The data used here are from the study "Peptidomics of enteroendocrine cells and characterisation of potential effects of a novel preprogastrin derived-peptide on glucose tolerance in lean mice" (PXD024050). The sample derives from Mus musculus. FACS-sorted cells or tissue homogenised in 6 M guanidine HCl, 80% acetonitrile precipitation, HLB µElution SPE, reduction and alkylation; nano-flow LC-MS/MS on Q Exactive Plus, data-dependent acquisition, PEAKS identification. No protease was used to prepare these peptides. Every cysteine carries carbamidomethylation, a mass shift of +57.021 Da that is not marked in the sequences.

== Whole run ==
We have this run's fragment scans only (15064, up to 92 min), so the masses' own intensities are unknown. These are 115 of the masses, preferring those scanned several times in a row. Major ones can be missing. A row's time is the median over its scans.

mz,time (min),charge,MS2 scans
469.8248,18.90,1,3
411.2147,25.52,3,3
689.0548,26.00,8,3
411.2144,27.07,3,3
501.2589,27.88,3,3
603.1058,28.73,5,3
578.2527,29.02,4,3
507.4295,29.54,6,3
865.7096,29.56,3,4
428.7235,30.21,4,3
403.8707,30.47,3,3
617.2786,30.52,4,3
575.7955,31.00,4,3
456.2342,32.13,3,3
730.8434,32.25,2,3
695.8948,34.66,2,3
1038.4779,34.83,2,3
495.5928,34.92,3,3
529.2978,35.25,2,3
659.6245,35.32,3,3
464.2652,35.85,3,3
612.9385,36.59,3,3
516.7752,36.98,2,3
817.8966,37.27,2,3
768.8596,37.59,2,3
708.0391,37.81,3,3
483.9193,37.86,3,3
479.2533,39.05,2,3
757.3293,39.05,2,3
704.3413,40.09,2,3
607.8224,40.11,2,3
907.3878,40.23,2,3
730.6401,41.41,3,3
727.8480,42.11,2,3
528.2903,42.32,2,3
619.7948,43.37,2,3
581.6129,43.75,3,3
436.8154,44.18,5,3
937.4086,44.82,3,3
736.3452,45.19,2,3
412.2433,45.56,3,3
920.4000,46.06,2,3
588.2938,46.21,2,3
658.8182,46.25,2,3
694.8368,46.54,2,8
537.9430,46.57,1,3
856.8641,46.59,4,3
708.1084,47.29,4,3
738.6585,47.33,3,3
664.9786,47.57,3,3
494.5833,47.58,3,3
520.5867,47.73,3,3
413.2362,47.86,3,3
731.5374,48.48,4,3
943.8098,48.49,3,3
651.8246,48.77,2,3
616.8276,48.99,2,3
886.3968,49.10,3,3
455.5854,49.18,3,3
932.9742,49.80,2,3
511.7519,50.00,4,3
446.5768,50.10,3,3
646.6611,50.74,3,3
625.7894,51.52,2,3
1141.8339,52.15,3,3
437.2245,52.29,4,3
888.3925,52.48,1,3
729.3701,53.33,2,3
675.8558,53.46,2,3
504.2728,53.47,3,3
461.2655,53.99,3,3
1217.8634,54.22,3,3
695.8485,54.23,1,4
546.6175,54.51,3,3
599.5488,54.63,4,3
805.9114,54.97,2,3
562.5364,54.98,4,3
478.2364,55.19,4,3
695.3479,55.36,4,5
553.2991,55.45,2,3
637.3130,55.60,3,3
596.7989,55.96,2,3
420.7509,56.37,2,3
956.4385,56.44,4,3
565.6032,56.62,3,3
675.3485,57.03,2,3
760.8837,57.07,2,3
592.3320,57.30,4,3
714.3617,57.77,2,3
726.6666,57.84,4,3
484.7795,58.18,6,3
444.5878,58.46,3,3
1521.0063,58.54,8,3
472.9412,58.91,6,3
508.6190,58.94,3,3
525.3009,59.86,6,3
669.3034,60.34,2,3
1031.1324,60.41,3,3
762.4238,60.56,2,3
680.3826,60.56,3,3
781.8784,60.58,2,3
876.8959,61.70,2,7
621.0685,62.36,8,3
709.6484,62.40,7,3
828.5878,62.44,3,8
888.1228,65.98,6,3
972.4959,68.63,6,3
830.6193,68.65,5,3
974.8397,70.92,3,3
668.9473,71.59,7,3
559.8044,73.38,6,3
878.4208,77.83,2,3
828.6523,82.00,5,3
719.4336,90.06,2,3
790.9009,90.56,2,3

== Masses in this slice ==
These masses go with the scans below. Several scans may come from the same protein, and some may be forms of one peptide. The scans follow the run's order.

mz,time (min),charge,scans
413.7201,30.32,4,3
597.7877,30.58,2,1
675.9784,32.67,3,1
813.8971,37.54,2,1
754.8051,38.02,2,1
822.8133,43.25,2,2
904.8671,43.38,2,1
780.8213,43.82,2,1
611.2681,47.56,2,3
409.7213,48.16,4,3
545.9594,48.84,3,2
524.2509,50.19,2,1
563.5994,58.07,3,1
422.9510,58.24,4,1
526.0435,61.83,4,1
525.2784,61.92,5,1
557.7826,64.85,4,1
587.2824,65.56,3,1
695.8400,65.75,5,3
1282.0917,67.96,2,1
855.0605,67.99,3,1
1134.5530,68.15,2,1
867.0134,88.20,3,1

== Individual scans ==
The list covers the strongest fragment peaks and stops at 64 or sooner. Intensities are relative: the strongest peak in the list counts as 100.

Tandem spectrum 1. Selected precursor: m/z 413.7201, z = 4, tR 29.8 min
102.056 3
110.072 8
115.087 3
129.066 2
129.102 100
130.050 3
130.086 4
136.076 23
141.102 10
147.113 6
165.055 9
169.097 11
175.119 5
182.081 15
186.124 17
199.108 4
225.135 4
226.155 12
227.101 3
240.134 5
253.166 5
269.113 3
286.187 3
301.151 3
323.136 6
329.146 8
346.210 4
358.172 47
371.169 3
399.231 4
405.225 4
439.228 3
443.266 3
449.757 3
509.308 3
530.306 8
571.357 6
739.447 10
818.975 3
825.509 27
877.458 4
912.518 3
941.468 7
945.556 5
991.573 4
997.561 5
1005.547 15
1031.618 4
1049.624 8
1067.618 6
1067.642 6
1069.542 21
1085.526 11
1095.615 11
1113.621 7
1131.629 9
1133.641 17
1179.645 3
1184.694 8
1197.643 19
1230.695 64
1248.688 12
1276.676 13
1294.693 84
First choice: GKGDPKKPRGKM[+15.9949]SSY, 98%
From: High mobility group protein B1 (Hmgb1, P63158)
Annotated peaks: immonium Y (136.076); b(2)-NH3 (169.097); y(1) (182.081); b(2) (186.124); b(3)-H2O (225.135); y(2) (269.113); internal KGD (301.151); b(4) (358.172); y(8)-CH4SO (877.458); y(9)-CH4SO (1005.547); y(9) (1069.542); y(10)-CH4SO (1133.641); y(10) (1197.643); y(11)-CH4SO (1230.695); y(11)-H2O (1276.676); y(11) (1294.693)

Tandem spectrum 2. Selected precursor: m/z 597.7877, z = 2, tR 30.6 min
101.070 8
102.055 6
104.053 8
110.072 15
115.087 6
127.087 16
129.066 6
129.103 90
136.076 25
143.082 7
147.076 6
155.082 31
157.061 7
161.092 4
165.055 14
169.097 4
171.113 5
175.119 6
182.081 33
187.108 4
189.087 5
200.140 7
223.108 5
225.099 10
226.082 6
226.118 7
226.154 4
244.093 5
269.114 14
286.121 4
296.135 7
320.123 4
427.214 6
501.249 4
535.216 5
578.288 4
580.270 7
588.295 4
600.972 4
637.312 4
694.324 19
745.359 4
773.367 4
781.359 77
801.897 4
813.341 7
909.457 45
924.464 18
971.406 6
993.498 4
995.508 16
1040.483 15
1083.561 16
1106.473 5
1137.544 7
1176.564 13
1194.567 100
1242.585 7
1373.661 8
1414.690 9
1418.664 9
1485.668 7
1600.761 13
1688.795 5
First choice: GPMKSGNFGGSR, 99%
From: Heterogeneous nuclear ribonucleoproteins A2/B1 (Hnrnpa2b1, O88569)
Annotated peaks: immonium M (104.053); a(2) (127.087); b(2) (155.082); y(1) (175.119); b(3) (286.121); b(5) (501.249); y(6) (637.312); y(7) (694.324); y(8) (781.359); y(9) (909.457); y(10) (1040.483); y(11) (1137.544); precursor (1194.567)

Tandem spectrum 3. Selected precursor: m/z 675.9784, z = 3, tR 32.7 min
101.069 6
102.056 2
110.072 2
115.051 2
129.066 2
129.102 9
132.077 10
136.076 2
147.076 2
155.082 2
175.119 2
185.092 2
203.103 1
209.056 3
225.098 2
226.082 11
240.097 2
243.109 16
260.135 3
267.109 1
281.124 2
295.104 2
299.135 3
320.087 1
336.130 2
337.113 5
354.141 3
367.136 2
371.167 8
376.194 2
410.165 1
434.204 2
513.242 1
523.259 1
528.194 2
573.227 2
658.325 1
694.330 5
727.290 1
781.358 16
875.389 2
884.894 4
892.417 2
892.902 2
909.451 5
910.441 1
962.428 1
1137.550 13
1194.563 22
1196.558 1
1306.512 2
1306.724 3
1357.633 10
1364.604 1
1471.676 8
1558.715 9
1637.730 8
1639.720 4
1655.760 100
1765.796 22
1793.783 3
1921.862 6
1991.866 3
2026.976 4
Compared with scan 2, the neutral mass is about 831.35 Da heavier. The peaks in common include scan 2's y(1), y(7), y(8), y(9) and y(11).
First choice: NQQPSNYGPMKSGNFGGSR, 99%
From: Heterogeneous nuclear ribonucleoproteins A2/B1 (Hnrnpa2b1, O88569)
Annotated peaks: internal GG (115.051); immonium Y (136.076); internal GP (155.082); y(1) (175.119); internal PS (185.092); b(2)-H2O (225.098); b(2)-NH3 (226.082); b(2) (243.109); internal PSN-H2O (281.124); internal PSN (299.135); b(3)-NH3 (354.141); b(3) (371.167); y(4) (376.194); y(5) (523.259); y(7) (694.330); y(8) (781.358); y(17)^2 (892.417); y(9) (909.451); y(11) (1137.550); y(12) (1194.563); y(13) (1357.633); y(14) (1471.676); y(15) (1558.715); y(16)-H2O (1637.730); y(16) (1655.760); y(17)-H2O (1765.796)

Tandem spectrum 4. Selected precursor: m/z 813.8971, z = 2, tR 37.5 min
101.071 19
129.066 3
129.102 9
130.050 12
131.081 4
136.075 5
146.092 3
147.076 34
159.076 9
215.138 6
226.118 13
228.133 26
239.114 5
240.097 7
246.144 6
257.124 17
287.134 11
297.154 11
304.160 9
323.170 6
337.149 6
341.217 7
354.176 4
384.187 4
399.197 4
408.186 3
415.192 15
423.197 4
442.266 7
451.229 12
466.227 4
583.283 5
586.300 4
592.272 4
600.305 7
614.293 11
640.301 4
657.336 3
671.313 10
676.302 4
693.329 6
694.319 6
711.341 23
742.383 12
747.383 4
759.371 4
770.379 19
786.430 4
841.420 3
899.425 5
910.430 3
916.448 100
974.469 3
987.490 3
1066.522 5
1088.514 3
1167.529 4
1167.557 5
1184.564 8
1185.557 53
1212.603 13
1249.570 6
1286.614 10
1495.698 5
First choice: SAQQPQAPPQQYGVQ, 99%
From: TFG protein (Tfg, Q9Z1A1)
Annotated peaks: immonium Q (101.071); y(1)-H2O (129.066); y(1)-NH3 (130.050); a(2) (131.081); immonium Y (136.075); y(1) (147.076); b(2) (159.076); internal QP (226.118); y(2)-H2O (228.133); y(2) (246.144); internal QQ (257.124); b(3) (287.134); internal PQA (297.154); internal PPQ (323.170); internal QQP (354.176); b(4) (415.192); internal PPQQ (451.229); y(4) (466.227); internal PPQQY (614.293); b(6) (640.301); internal PPQQYG (671.313); b(7)-H2O (693.329); b(7)-NH3 (694.319); b(7) (711.341); y(8)-NH3 (899.425); y(8) (916.448); y(9) (987.490); y(11) (1212.603)

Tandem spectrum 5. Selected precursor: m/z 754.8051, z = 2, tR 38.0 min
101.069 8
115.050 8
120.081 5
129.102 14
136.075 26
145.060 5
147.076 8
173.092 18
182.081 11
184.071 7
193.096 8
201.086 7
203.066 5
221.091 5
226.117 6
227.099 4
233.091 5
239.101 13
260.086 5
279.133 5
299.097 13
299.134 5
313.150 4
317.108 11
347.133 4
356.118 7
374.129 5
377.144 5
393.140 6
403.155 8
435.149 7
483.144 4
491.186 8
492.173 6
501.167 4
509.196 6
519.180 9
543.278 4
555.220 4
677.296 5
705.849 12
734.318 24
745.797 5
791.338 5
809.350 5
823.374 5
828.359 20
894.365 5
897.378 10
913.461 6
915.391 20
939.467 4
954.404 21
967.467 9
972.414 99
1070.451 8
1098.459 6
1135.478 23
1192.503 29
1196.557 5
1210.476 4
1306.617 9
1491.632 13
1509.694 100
First choice: GGSDGYGSGRGFGDGY, 99%
From: Heterogeneous nuclear ribonucleoproteins A2/B1 (Hnrnpa2b1, O88569)
Annotated peaks: b(2) (115.050); immonium F (120.081); immonium Y (136.075); internal GS (145.060); y(1) (182.081); b(3)-H2O (184.071); internal SD (203.066); y(2)-H2O (221.091); y(2) (239.101); internal GSD (260.086); b(4)-H2O (299.097); b(4) (317.108); b(5)-H2O (356.118); b(5) (374.129); internal GFGD (377.144); y(4)-H2O (393.140); b(6)-H2O (519.180); precursor-H2O^2 (745.797); y(8) (828.359); b(10) (894.365); y(9)-H2O (897.378); y(9) (915.391); y(10)-H2O (954.404); y(10) (972.414); b(12) (1098.459); y(11) (1135.478); y(12) (1192.503)

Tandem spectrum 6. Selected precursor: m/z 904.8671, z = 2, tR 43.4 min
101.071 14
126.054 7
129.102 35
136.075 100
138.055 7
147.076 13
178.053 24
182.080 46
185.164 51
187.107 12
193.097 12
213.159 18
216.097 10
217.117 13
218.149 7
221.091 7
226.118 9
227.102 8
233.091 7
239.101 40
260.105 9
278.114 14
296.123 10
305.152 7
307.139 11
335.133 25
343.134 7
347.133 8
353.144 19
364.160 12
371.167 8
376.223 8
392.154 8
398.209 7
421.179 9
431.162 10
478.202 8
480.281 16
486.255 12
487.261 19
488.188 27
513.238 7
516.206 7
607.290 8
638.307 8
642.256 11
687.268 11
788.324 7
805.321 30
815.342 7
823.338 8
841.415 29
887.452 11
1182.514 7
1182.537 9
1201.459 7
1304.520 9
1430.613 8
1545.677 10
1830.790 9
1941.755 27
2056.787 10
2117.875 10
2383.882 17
First choice: GGYGGGGPGYGNQGGGYGGGY, 99%
From: Heterogeneous nuclear ribonucleoproteins A2/B1 (Hnrnpa2b1, O88569)
Annotated peaks: immonium Q (101.071); immonium Y (136.075); y(1) (182.080); y(2)-H2O (221.091); y(2) (239.101); b(3)-H2O (260.105); b(3) (278.114); y(3) (296.123); a(4) (307.139); b(4) (335.133); y(4) (353.144); a(5) (364.160); b(5) (392.154); b(6)-H2O (431.162); b(7)-H2O (488.188); y(5) (516.206); b(9)-H2O (642.256); y(8) (687.268); b(10)-H2O (805.321); b(10) (823.338)

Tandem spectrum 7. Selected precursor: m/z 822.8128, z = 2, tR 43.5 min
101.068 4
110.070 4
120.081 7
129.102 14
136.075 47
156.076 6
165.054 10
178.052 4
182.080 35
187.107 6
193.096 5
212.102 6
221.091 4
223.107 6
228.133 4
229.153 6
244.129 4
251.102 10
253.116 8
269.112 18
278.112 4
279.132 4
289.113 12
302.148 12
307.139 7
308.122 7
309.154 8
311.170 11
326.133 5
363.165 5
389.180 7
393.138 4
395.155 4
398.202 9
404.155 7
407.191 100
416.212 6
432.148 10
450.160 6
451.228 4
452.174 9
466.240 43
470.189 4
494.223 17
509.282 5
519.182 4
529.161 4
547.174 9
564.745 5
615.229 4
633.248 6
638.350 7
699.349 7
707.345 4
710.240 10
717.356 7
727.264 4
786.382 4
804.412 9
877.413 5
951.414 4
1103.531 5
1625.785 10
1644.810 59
First choice: GGGYDNYGGGNYGSGSY, 90%
From: Heterogeneous nuclear ribonucleoproteins A2/B1 (Hnrnpa2b1, O88569)
Annotated peaks: immonium Y (136.075); y(1) (182.080); y(2)-H2O (251.102); y(2) (269.112); internal GGY (278.112); internal GSGS (289.113); y(3)-H2O (308.122); y(3) (326.133); internal YDN (393.138); y(4)-H2O (395.155); b(5)-H2O (432.148); b(5) (450.160); y(5)-H2O (452.174); y(5) (470.189); b(6)-NH3 (547.174); y(6) (633.248); b(7)-NH3 (710.240); b(7) (727.264)

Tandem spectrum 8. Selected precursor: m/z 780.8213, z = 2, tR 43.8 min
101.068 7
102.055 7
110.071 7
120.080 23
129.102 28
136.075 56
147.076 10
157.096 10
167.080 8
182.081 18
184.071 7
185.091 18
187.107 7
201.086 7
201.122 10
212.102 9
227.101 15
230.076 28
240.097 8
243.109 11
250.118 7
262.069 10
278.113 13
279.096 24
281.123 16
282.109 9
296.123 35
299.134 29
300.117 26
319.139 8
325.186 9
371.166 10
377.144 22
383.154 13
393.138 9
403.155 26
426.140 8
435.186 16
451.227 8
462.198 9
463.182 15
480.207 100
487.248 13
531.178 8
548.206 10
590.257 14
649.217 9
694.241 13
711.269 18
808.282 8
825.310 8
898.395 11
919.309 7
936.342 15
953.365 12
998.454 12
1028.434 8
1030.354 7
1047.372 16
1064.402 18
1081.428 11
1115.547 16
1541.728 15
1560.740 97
First choice: NDFGNYNQQPSNY, 99%
From: Heterogeneous nuclear ribonucleoproteins A2/B1 (Hnrnpa2b1, O88569)
Annotated peaks: immonium F (120.080); immonium Y (136.075); internal PS-CO (157.096); internal PS-H2O (167.080); y(1) (182.081); internal PS (185.091); b(2) (230.076); internal NQ (243.109); y(2)-H2O (278.113); y(2)-NH3 (279.096); internal PSN-H2O (281.123); y(2) (296.123); internal PSN (299.134); internal FGN (319.139); internal NQQ (371.166); b(3) (377.144); y(3) (383.154); y(4)-H2O (462.198); y(4)-NH3 (463.182); y(4) (480.207); b(5)-NH3 (531.178); b(5) (548.206); y(5)-H2O (590.257); b(6)-NH3 (694.241); b(6) (711.269); b(7)-NH3 (808.282); b(7) (825.310); b(8)-NH3 (936.342); b(8) (953.365); b(9)-NH3 (1064.402); b(9) (1081.428)

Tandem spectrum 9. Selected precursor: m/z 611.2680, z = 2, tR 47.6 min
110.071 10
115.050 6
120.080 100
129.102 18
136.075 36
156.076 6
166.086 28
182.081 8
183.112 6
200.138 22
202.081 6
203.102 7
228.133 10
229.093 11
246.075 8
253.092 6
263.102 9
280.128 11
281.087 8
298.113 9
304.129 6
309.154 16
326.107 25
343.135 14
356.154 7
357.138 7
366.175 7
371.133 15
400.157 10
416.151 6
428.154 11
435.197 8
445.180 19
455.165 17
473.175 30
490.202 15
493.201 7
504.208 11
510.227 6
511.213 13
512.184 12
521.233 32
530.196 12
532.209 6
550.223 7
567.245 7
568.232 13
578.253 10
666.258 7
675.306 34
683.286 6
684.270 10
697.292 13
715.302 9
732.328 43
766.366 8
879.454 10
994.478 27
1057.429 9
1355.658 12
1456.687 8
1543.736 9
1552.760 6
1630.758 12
First choice: GGGGNFGPGPGSNF, 99%
From: Heterogeneous nuclear ribonucleoproteins A2/B1 (Hnrnpa2b1, O88569)
Annotated peaks: b(2) (115.050); immonium F (120.080); y(1) (166.086); internal SN (202.081); b(4) (229.093); y(2)-NH3 (263.102); y(2) (280.128); internal GPGP (309.154); b(5)-NH3 (326.107); b(5) (343.135); internal PGSN (356.154); b(6)-NH3 (473.175); b(6) (490.202); y(5)-NH3 (504.208); internal PGPGSN (510.227); y(5) (521.233); b(7)-NH3 (530.196); y(6) (578.253); y(7) (675.306); b(9)-H2O (683.286); b(9)-NH3 (684.270); y(8)-NH3 (715.302); y(8) (732.328)

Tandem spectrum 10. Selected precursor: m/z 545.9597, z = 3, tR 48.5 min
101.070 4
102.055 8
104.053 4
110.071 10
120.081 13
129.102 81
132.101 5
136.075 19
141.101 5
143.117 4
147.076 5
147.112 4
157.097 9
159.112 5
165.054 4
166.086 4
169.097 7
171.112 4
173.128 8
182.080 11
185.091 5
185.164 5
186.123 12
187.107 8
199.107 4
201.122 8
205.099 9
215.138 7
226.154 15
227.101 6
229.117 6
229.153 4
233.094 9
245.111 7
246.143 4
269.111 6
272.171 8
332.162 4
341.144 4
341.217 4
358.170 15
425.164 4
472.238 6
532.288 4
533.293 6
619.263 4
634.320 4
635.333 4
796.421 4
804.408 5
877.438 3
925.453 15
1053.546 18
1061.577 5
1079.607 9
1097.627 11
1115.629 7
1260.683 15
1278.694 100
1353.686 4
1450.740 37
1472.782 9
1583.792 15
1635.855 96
Relative to scan 1, the neutral mass is about 15.99 Da lighter. Shared peaks include scan 1's b(2), b(4), y(1) and y(2). Shifted by that mass: scan 1's y(9) to 1053.546, y(11) to 1278.694.
First choice: GKGDPKKPRGKMSSY, 90%
From: High mobility group protein B1 (Hmgb1, P63158)
Annotated peaks: immonium M (104.053); immonium Y (136.075); b(2)-NH3 (169.097); y(1) (182.080); b(2) (186.123); y(2) (269.111); b(4)-NH3 (341.144); b(4) (358.170); y(8) (925.453); y(9) (1053.546); y(11)-H2O (1260.683); y(11) (1278.694); y(13) (1450.740); precursor (1635.855)

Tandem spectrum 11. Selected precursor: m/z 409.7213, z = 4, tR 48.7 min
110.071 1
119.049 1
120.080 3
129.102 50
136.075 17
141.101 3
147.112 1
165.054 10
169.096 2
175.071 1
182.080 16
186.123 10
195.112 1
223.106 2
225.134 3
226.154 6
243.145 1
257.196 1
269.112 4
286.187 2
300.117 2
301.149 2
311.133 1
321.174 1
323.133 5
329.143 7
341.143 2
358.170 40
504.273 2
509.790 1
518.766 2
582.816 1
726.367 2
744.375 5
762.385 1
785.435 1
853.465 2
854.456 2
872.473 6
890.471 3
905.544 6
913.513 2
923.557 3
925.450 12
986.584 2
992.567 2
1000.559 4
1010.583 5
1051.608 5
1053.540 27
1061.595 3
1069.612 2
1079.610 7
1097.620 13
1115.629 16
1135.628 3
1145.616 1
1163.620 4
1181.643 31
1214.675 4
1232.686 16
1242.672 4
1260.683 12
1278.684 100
Same neutral mass as scan 10, at another charge and at about the same time. Shared peaks include that scan's b(2), b(4), y(1), y(2), y(8), y(9) and y(11).
First choice: GKGDPKKPRGKMSSY, 98%
From: High mobility group protein B1 (Hmgb1, P63158)
Annotated peaks: immonium Y (136.075); b(2)-NH3 (169.096); internal SS (175.071); y(1) (182.080); b(2) (186.123); b(6)^3 (195.112); b(3)-H2O (225.134); internal PK (226.154); b(3) (243.145); internal KK (257.196); y(2) (269.112); internal KGD (301.149); b(4)-NH3 (341.143); b(4) (358.170); y(9)-NH3^2 (518.766); y(10)-NH3^2 (582.816); y(8) (925.450); y(9) (1053.540); y(10)-H2O (1163.620); y(10) (1181.643); y(11)-H2O (1260.683); y(11) (1278.684)

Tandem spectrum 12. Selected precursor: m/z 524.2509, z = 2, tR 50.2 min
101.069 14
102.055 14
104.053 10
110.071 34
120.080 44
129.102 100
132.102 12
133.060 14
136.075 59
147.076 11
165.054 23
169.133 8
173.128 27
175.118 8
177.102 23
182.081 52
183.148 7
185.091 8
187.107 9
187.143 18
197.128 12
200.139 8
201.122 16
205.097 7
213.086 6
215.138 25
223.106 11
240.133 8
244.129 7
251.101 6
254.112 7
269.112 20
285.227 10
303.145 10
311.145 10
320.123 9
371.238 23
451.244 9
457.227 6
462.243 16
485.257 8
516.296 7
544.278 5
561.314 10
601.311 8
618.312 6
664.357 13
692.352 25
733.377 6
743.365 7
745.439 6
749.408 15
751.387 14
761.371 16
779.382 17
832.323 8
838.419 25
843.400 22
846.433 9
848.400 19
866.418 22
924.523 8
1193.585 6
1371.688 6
First choice: GFTRVMSSY, 99%
From: Pancreatic alpha-amylase 2a5 (Amy2a5, P00688) (or a close relative)
Annotated peaks: immonium M (104.053); immonium F (120.080); immonium Y (136.075); a(2) (177.102); y(1) (182.081); b(2) (205.097); y(2)-H2O (251.101); y(2) (269.112); b(4) (462.243); b(5) (561.314); a(6) (664.357); b(6) (692.352); a(7) (751.387); b(7)-H2O (761.371); b(7) (779.382); a(8) (838.419); y(7) (843.400); b(8)-H2O (848.400); b(8) (866.418)

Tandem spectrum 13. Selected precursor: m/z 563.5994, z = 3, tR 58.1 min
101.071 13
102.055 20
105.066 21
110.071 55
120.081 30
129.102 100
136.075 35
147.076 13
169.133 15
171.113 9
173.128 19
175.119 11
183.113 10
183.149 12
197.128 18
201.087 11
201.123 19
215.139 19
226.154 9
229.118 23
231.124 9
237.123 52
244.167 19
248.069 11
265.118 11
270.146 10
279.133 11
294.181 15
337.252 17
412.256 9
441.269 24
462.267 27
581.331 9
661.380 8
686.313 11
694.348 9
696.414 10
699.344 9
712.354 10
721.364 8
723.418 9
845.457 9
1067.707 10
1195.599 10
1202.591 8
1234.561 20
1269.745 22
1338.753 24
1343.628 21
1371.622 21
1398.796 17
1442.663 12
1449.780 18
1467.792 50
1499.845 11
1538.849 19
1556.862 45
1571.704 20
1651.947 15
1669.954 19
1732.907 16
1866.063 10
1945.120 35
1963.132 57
First choice: SCAKHKDYPFHAEV, 99%
From: Aldo-keto reductase family 1 member B1 (Akr1b1, P45376)
Annotated peaks: immonium E (102.055); immonium H (110.071); immonium F (120.081); immonium Y (136.075); y(2)-H2O (229.118); b(2) (248.069); b(11)^2 (686.313); b(6)-H2O (694.348); y(6) (699.344); b(6) (712.354); y(12)^2 (721.364); b(10) (1234.561); a(11) (1343.628); b(11) (1371.622); b(12) (1442.663); b(13) (1571.704)

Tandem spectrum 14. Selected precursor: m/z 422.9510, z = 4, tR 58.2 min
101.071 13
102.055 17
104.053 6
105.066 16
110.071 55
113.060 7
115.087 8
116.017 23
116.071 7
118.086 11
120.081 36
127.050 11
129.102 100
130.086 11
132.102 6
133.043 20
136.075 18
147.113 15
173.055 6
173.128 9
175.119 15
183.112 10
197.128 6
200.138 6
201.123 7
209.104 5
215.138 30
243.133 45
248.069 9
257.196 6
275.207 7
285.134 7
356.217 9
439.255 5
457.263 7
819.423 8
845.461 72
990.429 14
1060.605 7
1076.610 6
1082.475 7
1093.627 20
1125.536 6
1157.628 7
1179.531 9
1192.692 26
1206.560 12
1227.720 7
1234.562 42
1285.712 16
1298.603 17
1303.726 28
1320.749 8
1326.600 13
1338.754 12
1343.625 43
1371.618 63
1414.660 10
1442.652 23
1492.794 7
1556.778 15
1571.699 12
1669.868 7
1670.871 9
Same neutral mass as scan 13, at another charge and at about the same time. Recurring here: scan 13's b(2), b(10), b(11), b(12) and b(13).
First choice: SCAKHKDYPFHAEV, 70%; alternatively KM[+15.9949]SEPEAETNGGNLPV, 10%
The evidence is split between these peptides.
From: Aldo-keto reductase family 1 member B1 (Akr1b1, P45376), if the peptide is right
Annotated peaks for the leading candidate: immonium E (102.055); immonium H (110.071); y(1) (118.086); immonium F (120.081); immonium C(cam) (133.043); immonium Y (136.075); b(2) (248.069); a(10) (1206.560); b(10) (1234.562); a(11) (1343.625); b(11) (1371.618); a(12) (1414.660); b(12) (1442.652); b(13) (1571.699)
Probably co-isolated: LELTCGDQVCRQVFKKK (5+), giving y(1) (147.113); b(2) (243.133); y(2) (275.207); b(3) (356.217); b(4) (457.263); y(8) (1093.627); y(9) (1192.692); y(10) (1320.749); y(12) (1492.794)

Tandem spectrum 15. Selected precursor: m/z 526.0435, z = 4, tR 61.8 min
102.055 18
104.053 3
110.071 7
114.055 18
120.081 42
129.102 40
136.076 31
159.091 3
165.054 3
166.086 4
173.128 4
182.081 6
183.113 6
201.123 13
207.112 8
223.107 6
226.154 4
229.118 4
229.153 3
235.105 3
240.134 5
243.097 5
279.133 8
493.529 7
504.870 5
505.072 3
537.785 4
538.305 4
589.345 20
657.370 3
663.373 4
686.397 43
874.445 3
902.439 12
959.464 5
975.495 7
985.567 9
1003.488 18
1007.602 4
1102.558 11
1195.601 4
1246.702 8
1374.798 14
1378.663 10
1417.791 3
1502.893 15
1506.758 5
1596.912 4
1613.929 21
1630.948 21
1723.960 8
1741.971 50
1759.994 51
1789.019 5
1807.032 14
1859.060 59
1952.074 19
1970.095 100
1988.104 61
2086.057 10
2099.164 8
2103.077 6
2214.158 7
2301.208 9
First choice: [+42.0106]-AEVEQKKKRTFRKFTY, 99%
From: Small ribosomal subunit protein uS19 (Rps15, P62843)
Annotated peaks: immonium E (102.055); b(1) (114.055); immonium F (120.081); immonium Y (136.076); y(1) (182.081); internal EV-CO (201.123); internal EV (229.118); b(2) (243.097); y(15)^3 (663.373); y(9) (1246.702); y(10) (1374.798); y(11) (1502.893); y(12)-NH3 (1613.929); y(12) (1630.948); y(13)-H2O (1741.971); y(13) (1759.994); y(14) (1859.060); y(15)-H2O (1970.095); y(15) (1988.104)
Probably co-isolated: SRNRTGTETVFEKPKEGPAKSVFG (5+), giving y(2) (223.107); b(8) (902.439); b(9) (1003.488); b(10) (1102.558); b(12) (1378.663); b(13) (1506.758); b(19) (2086.057); b(20) (2214.158)

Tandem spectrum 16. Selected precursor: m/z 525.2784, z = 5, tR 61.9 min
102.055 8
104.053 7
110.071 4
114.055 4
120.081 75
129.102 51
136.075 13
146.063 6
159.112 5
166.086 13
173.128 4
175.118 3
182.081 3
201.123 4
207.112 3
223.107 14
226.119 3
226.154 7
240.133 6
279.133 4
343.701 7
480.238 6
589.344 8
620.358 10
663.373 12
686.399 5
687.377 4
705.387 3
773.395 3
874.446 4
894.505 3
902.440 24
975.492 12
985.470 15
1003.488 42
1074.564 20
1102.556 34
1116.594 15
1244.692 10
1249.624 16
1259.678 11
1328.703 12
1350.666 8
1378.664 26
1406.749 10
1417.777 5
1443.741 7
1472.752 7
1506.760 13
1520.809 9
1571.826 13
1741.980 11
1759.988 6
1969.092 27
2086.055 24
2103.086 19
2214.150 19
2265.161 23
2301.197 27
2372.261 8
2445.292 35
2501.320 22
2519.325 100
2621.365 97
First choice: SRNRTGTETVFEKPKEGPAKSVFG, 99%
From: Musculoskeletal embryonic nuclear protein 1 (Mustn1, Q99JI1)
Annotated peaks: immonium E (102.055); immonium F (120.081); y(2) (223.107); internal GPA (226.119); y(13)^2 (687.377); y(7) (705.387); b(7) (773.395); a(8) (874.446); b(8) (902.440); a(9) (975.492); b(9)-H2O (985.470); b(9) (1003.488); a(10) (1074.564); b(10) (1102.556); y(11) (1116.594); y(12) (1244.692); b(11) (1249.624); a(12) (1350.666); b(12) (1378.664); b(13) (1506.760); y(14) (1520.809); b(19) (2086.055); b(20) (2214.150); y(21) (2265.161); b(21) (2301.197)

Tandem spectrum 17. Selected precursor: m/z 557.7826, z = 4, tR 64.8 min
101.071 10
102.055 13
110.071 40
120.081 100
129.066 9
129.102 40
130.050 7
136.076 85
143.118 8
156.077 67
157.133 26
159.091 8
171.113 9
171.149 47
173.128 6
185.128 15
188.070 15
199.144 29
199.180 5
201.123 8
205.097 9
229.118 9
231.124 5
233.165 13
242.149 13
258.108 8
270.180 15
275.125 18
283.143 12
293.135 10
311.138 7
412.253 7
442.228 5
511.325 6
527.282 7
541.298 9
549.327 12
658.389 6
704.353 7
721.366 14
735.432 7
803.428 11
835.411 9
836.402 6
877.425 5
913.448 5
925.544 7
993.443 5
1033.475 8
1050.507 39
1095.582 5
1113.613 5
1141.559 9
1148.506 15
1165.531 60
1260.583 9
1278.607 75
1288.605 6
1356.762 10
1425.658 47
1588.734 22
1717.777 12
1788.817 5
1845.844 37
First choice: VVALGAEYFLDSQNGDKKHH, 99%
From: NADH dehydrogenase [ubiquinone] 1 beta subcomplex subunit 3 (Ndufb3, Q9CQZ6)
Annotated peaks: immonium Q (101.071); immonium E (102.055); immonium H (110.071); immonium F (120.081); internal GA (129.066); immonium Y (136.076); internal VA-CO (143.118); y(1) (156.077); internal AL-CO (157.133); internal VA (171.113); a(2) (171.149); internal AL (185.128); b(2) (199.144); internal LD-CO (201.123); internal LD (229.118); internal ALG (242.149); internal GAE (258.108); b(3) (270.180); y(2)-H2O (275.125); internal YF-CO (283.143); y(2) (293.135); internal YF (311.138); b(6) (511.325); y(4) (549.327); y(6)-NH3 (704.353); y(6) (721.366); b(8) (803.428); y(7) (835.411); y(9)-NH3 (1033.475); y(9) (1050.507); y(10)-NH3 (1148.506); y(10) (1165.531); y(11)-H2O (1260.583); y(11) (1278.607); y(13) (1588.734); y(14) (1717.777); y(15) (1788.817); y(16) (1845.844)

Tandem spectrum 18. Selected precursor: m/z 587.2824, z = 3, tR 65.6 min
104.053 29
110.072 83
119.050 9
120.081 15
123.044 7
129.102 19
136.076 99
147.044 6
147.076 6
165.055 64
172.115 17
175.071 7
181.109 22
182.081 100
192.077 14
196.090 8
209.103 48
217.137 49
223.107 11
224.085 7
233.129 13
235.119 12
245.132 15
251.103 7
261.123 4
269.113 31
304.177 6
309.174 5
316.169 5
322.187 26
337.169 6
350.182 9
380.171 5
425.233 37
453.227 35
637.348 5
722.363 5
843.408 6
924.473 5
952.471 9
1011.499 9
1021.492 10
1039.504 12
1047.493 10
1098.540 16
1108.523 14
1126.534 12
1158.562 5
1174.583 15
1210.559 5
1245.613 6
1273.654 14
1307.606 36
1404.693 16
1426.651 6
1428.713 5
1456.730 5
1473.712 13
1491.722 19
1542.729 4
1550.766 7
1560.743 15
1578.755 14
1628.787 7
Compared with scan 12, the neutral mass is about 712.34 Da heavier. Shared peaks include that scan's y(1), y(2) and y(7). Shifted by that mass: scan 12's b(4) to 1174.583 (b(10) here), b(5) to 1273.654 (b(11) here), b(6) to 1404.693 (b(12) here), b(7) to 1491.722 (b(13) here), b(8) to 1578.755 (b(14) here).
First choice: MLAHPYGFTRVMSSY, 99%
From: Pancreatic alpha-amylase 2a5 (Amy2a5, P00688) (or a close relative)
Annotated peaks: immonium M (104.053); immonium H (110.072); immonium F (120.081); immonium Y (136.076); internal SS-CO (147.076); internal SS (175.071); internal AH-CO (181.109); y(1) (182.081); internal AH (209.103); a(2) (217.137); internal PY-CO (233.129); internal HP (235.119); b(2) (245.132); y(2)-H2O (251.103); internal PY (261.123); y(2) (269.113); b(3) (316.169); internal LAH (322.187); a(4) (425.233); b(4) (453.227); internal PYGFTR (722.363); y(7) (843.408); y(9) (1047.493); b(10) (1174.583); y(10) (1210.559); b(11) (1273.654); y(11) (1307.606); b(12) (1404.693); y(12)-H2O (1426.651); b(13)-H2O (1473.712); b(13) (1491.722); a(14) (1550.766); b(14)-H2O (1560.743); b(14) (1578.755); y(14) (1628.787)

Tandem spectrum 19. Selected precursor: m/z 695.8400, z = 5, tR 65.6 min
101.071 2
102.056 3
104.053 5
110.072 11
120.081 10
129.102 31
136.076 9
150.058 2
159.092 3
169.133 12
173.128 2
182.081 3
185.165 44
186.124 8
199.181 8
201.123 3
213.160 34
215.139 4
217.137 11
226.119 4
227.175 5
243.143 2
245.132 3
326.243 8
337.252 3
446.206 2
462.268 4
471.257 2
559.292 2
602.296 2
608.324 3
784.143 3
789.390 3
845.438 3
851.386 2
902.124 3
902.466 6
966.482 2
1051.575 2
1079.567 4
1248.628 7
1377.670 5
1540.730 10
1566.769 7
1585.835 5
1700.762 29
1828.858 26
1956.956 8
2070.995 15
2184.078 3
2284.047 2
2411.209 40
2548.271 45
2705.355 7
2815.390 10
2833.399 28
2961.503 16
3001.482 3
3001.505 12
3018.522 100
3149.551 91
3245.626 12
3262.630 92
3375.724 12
First choice: no reliable match

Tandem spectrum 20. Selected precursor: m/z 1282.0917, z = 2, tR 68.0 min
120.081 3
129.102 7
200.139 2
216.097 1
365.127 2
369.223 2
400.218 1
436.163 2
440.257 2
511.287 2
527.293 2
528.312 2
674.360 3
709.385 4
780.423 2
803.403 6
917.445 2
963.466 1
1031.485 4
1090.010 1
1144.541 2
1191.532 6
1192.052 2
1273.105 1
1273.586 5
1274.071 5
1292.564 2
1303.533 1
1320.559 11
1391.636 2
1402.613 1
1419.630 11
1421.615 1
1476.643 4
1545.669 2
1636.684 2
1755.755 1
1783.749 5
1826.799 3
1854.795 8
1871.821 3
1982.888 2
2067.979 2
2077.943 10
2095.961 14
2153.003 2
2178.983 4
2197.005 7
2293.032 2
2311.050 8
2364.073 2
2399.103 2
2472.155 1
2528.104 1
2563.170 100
First choice: [+42.0106]-AVRASFENNCEVGCFAKLTNAY, 99%
From: Eukaryotic translation initiation factor 6 (Eif6, O55135)
Annotated peaks: immonium F (120.081); internal AK (200.139); internal TN (216.097); internal GCF (365.127); b(3) (369.223); internal LTNA (400.218); internal GCFA (436.163); b(4) (440.257); b(5) (527.293); b(6) (674.360); y(6) (709.385); y(7) (780.423); b(7) (803.403); b(8) (917.445); b(9) (1031.485); b(19)-H2O^2 (1090.010); y(10) (1144.541); a(11) (1292.564); b(11)-NH3 (1303.533); b(11) (1320.559); a(12) (1391.636); b(12)-NH3 (1402.613); b(12) (1419.630); b(13) (1476.643); b(14) (1636.684); a(15) (1755.755); b(15) (1783.749); a(16) (1826.799); b(16) (1854.795); b(17) (1982.888); a(18) (2067.979); b(18)-H2O (2077.943); b(18) (2095.961); b(19)-H2O (2178.983); b(19) (2197.005); b(20)-H2O (2293.032); b(20) (2311.050); b(21)-H2O (2364.073); precursor (2563.170)

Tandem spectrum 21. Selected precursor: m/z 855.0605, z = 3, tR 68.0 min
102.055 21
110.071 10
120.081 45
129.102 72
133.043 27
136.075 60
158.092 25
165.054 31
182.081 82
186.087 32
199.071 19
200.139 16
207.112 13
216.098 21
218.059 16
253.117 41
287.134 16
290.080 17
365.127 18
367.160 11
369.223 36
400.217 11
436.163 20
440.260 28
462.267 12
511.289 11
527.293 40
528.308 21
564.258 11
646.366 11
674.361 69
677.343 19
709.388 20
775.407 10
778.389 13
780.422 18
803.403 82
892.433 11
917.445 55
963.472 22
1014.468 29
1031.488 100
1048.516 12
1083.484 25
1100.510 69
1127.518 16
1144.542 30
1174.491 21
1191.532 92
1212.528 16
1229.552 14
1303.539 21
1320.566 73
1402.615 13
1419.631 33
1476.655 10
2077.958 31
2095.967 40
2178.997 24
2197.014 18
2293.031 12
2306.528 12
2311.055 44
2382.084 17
The same neutral mass as scan 20, at another charge and at about the same time. Recurring here: that scan's b(12), b(13), b(18), b(19), b(20), y(6), y(7) and y(10).
First choice: [+42.0106]-AVRASFENNCEVGCFAKLTNAY, 99%
From: Eukaryotic translation initiation factor 6 (Eif6, O55135)
Annotated peaks: immonium E (102.055); immonium F (120.081); immonium C(cam) (133.043); immonium Y (136.075); internal NA-CO (158.092); y(1) (182.081); internal NA (186.087); internal AK (200.139); internal TN (216.098); internal GC (218.059); y(2) (253.117); internal TNA (287.134); internal CE (290.080); internal GCF (365.127); y(3) (367.160); b(3) (369.223); internal LTNA (400.217); internal GCFA (436.163); b(4) (440.260); b(5) (527.293); a(6) (646.366); b(6) (674.361); y(6) (709.388); a(7) (775.407); y(7) (780.422); b(7) (803.403); b(8) (917.445); b(9)-NH3 (1014.468); b(9) (1031.488); y(10)-NH3 (1127.518); y(10) (1144.542); b(10)-NH3 (1174.491); b(11)-NH3 (1303.539); b(11) (1320.566); b(12)-NH3 (1402.615); b(12) (1419.631); b(13) (1476.655); b(18)-H2O (2077.958); b(18) (2095.967); b(19)-H2O (2178.997); b(19) (2197.014); b(20)-H2O (2293.031); b(20) (2311.055); b(21) (2382.084)

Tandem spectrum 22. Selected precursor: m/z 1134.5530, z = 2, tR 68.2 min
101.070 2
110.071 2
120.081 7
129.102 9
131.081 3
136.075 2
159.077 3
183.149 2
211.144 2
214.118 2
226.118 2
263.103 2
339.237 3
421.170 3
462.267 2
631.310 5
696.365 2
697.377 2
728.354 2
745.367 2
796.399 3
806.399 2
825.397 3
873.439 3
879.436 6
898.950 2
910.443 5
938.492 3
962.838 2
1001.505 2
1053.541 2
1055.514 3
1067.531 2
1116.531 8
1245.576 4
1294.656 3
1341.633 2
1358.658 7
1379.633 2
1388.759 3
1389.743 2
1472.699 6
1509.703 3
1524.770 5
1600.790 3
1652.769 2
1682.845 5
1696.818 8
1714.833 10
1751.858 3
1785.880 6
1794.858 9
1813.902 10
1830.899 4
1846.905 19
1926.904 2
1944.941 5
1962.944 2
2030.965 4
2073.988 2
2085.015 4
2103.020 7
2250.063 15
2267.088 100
First choice: SAFDPLKNQDEINKNVMSAF, 99%
From: TFG protein (Tfg, Q9Z1A1)
Annotated peaks: immonium Q (101.070); immonium F (120.081); a(2) (131.081); b(2) (159.077); internal PLK (339.237); b(4) (421.170); b(6) (631.310); internal PLKNQD (696.365); y(7) (796.399); b(8) (873.439); b(16)-NH3^2 (898.950); y(8) (910.443); b(9) (1001.505); y(18)^2 (1055.514); b(10) (1116.531); b(11) (1245.576); b(12)-NH3 (1341.633); b(12) (1358.658); b(13) (1472.699); y(13) (1509.703); b(14) (1600.790); b(15)-H2O (1696.818); b(15) (1714.833); b(16) (1813.902); y(16)-NH3 (1830.899); b(17) (1944.941); y(17) (1962.944); b(19)-H2O (2085.015); b(19) (2103.020)

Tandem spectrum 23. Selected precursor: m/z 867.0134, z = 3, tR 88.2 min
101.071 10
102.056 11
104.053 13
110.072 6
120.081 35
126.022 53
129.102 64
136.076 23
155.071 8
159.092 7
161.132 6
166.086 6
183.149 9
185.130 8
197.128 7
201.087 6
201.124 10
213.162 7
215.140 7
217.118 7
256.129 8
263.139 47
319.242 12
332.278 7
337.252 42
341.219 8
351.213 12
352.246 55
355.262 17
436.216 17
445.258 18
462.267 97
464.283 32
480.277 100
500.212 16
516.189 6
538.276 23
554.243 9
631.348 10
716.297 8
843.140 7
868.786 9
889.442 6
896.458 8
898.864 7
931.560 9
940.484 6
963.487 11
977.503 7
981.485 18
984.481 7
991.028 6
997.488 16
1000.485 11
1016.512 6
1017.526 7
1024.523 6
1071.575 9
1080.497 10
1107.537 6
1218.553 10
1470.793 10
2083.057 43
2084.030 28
First choice: no reliable match

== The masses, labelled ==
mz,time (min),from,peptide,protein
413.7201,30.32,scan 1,GKGDPKKPRGKM[+15.9949]SSY,Hmgb1
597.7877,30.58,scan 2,GPMKSGNFGGSR,Hnrnpa2b1
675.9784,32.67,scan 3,NQQPSNYGPMKSGNFGGSR,Hnrnpa2b1
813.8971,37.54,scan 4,SAQQPQAPPQQYGVQ,Tfg
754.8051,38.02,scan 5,GGSDGYGSGRGFGDGY,Hnrnpa2b1
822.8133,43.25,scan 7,GGGYDNYGGGNYGSGSY,Hnrnpa2b1
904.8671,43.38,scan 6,GGYGGGGPGYGNQGGGYGGGY,Hnrnpa2b1
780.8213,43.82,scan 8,NDFGNYNQQPSNY,Hnrnpa2b1
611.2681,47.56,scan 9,GGGGNFGPGPGSNF,Hnrnpa2b1
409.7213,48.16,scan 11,GKGDPKKPRGKMSSY,Hmgb1
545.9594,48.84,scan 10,GKGDPKKPRGKMSSY,Hmgb1
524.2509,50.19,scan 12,GFTRVMSSY,Amy2a5 (or a close relative)
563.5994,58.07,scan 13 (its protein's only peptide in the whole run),SCAKHKDYPFHAEV,Akr1b1 (rests on one peptide)
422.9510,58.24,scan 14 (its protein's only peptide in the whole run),SCAKHKDYPFHAEV (uncertain),"Akr1b1, if the peptide is right (rests on one peptide)"
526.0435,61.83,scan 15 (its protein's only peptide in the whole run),[+42.0106]-AEVEQKKKRTFRKFTY,Rps15 (rests on one peptide)
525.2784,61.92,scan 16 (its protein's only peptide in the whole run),SRNRTGTETVFEKPKEGPAKSVFG,Mustn1 (rests on one peptide)
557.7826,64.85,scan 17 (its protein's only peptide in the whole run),VVALGAEYFLDSQNGDKKHH,Ndufb3 (rests on one peptide)
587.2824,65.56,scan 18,MLAHPYGFTRVMSSY,Amy2a5 (or a close relative)
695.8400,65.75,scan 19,no label,-
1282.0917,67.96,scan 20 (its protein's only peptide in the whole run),[+42.0106]-AVRASFENNCEVGCFAKLTNAY,Eif6 (rests on one peptide)
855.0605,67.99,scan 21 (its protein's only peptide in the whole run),[+42.0106]-AVRASFENNCEVGCFAKLTNAY,Eif6 (rests on one peptide)
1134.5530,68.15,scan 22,SAFDPLKNQDEINKNVMSAF,Tfg
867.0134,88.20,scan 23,no label,-

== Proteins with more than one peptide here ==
- Scans 2, 3, 5, 6, 7, 8 and 9: 7 peptides of Heterogeneous nuclear ribonucleoproteins A2/B1 (Hnrnpa2b1, O88569). These scans cover residues 214-227, 229-244 and 267-325 of its 353 residues.
- Scans 4 and 22: 2 peptides of TFG protein (Tfg, Q9Z1A1). These scans cover residues 167-186 and 254-268 of its 397 residues.
- Scans 12 and 18: 2 peptides of Pancreatic alpha-amylase 2a5 (Amy2a5, P00688). These scans cover residues 340-354 of its 508 residues. Each could also come from a close relative.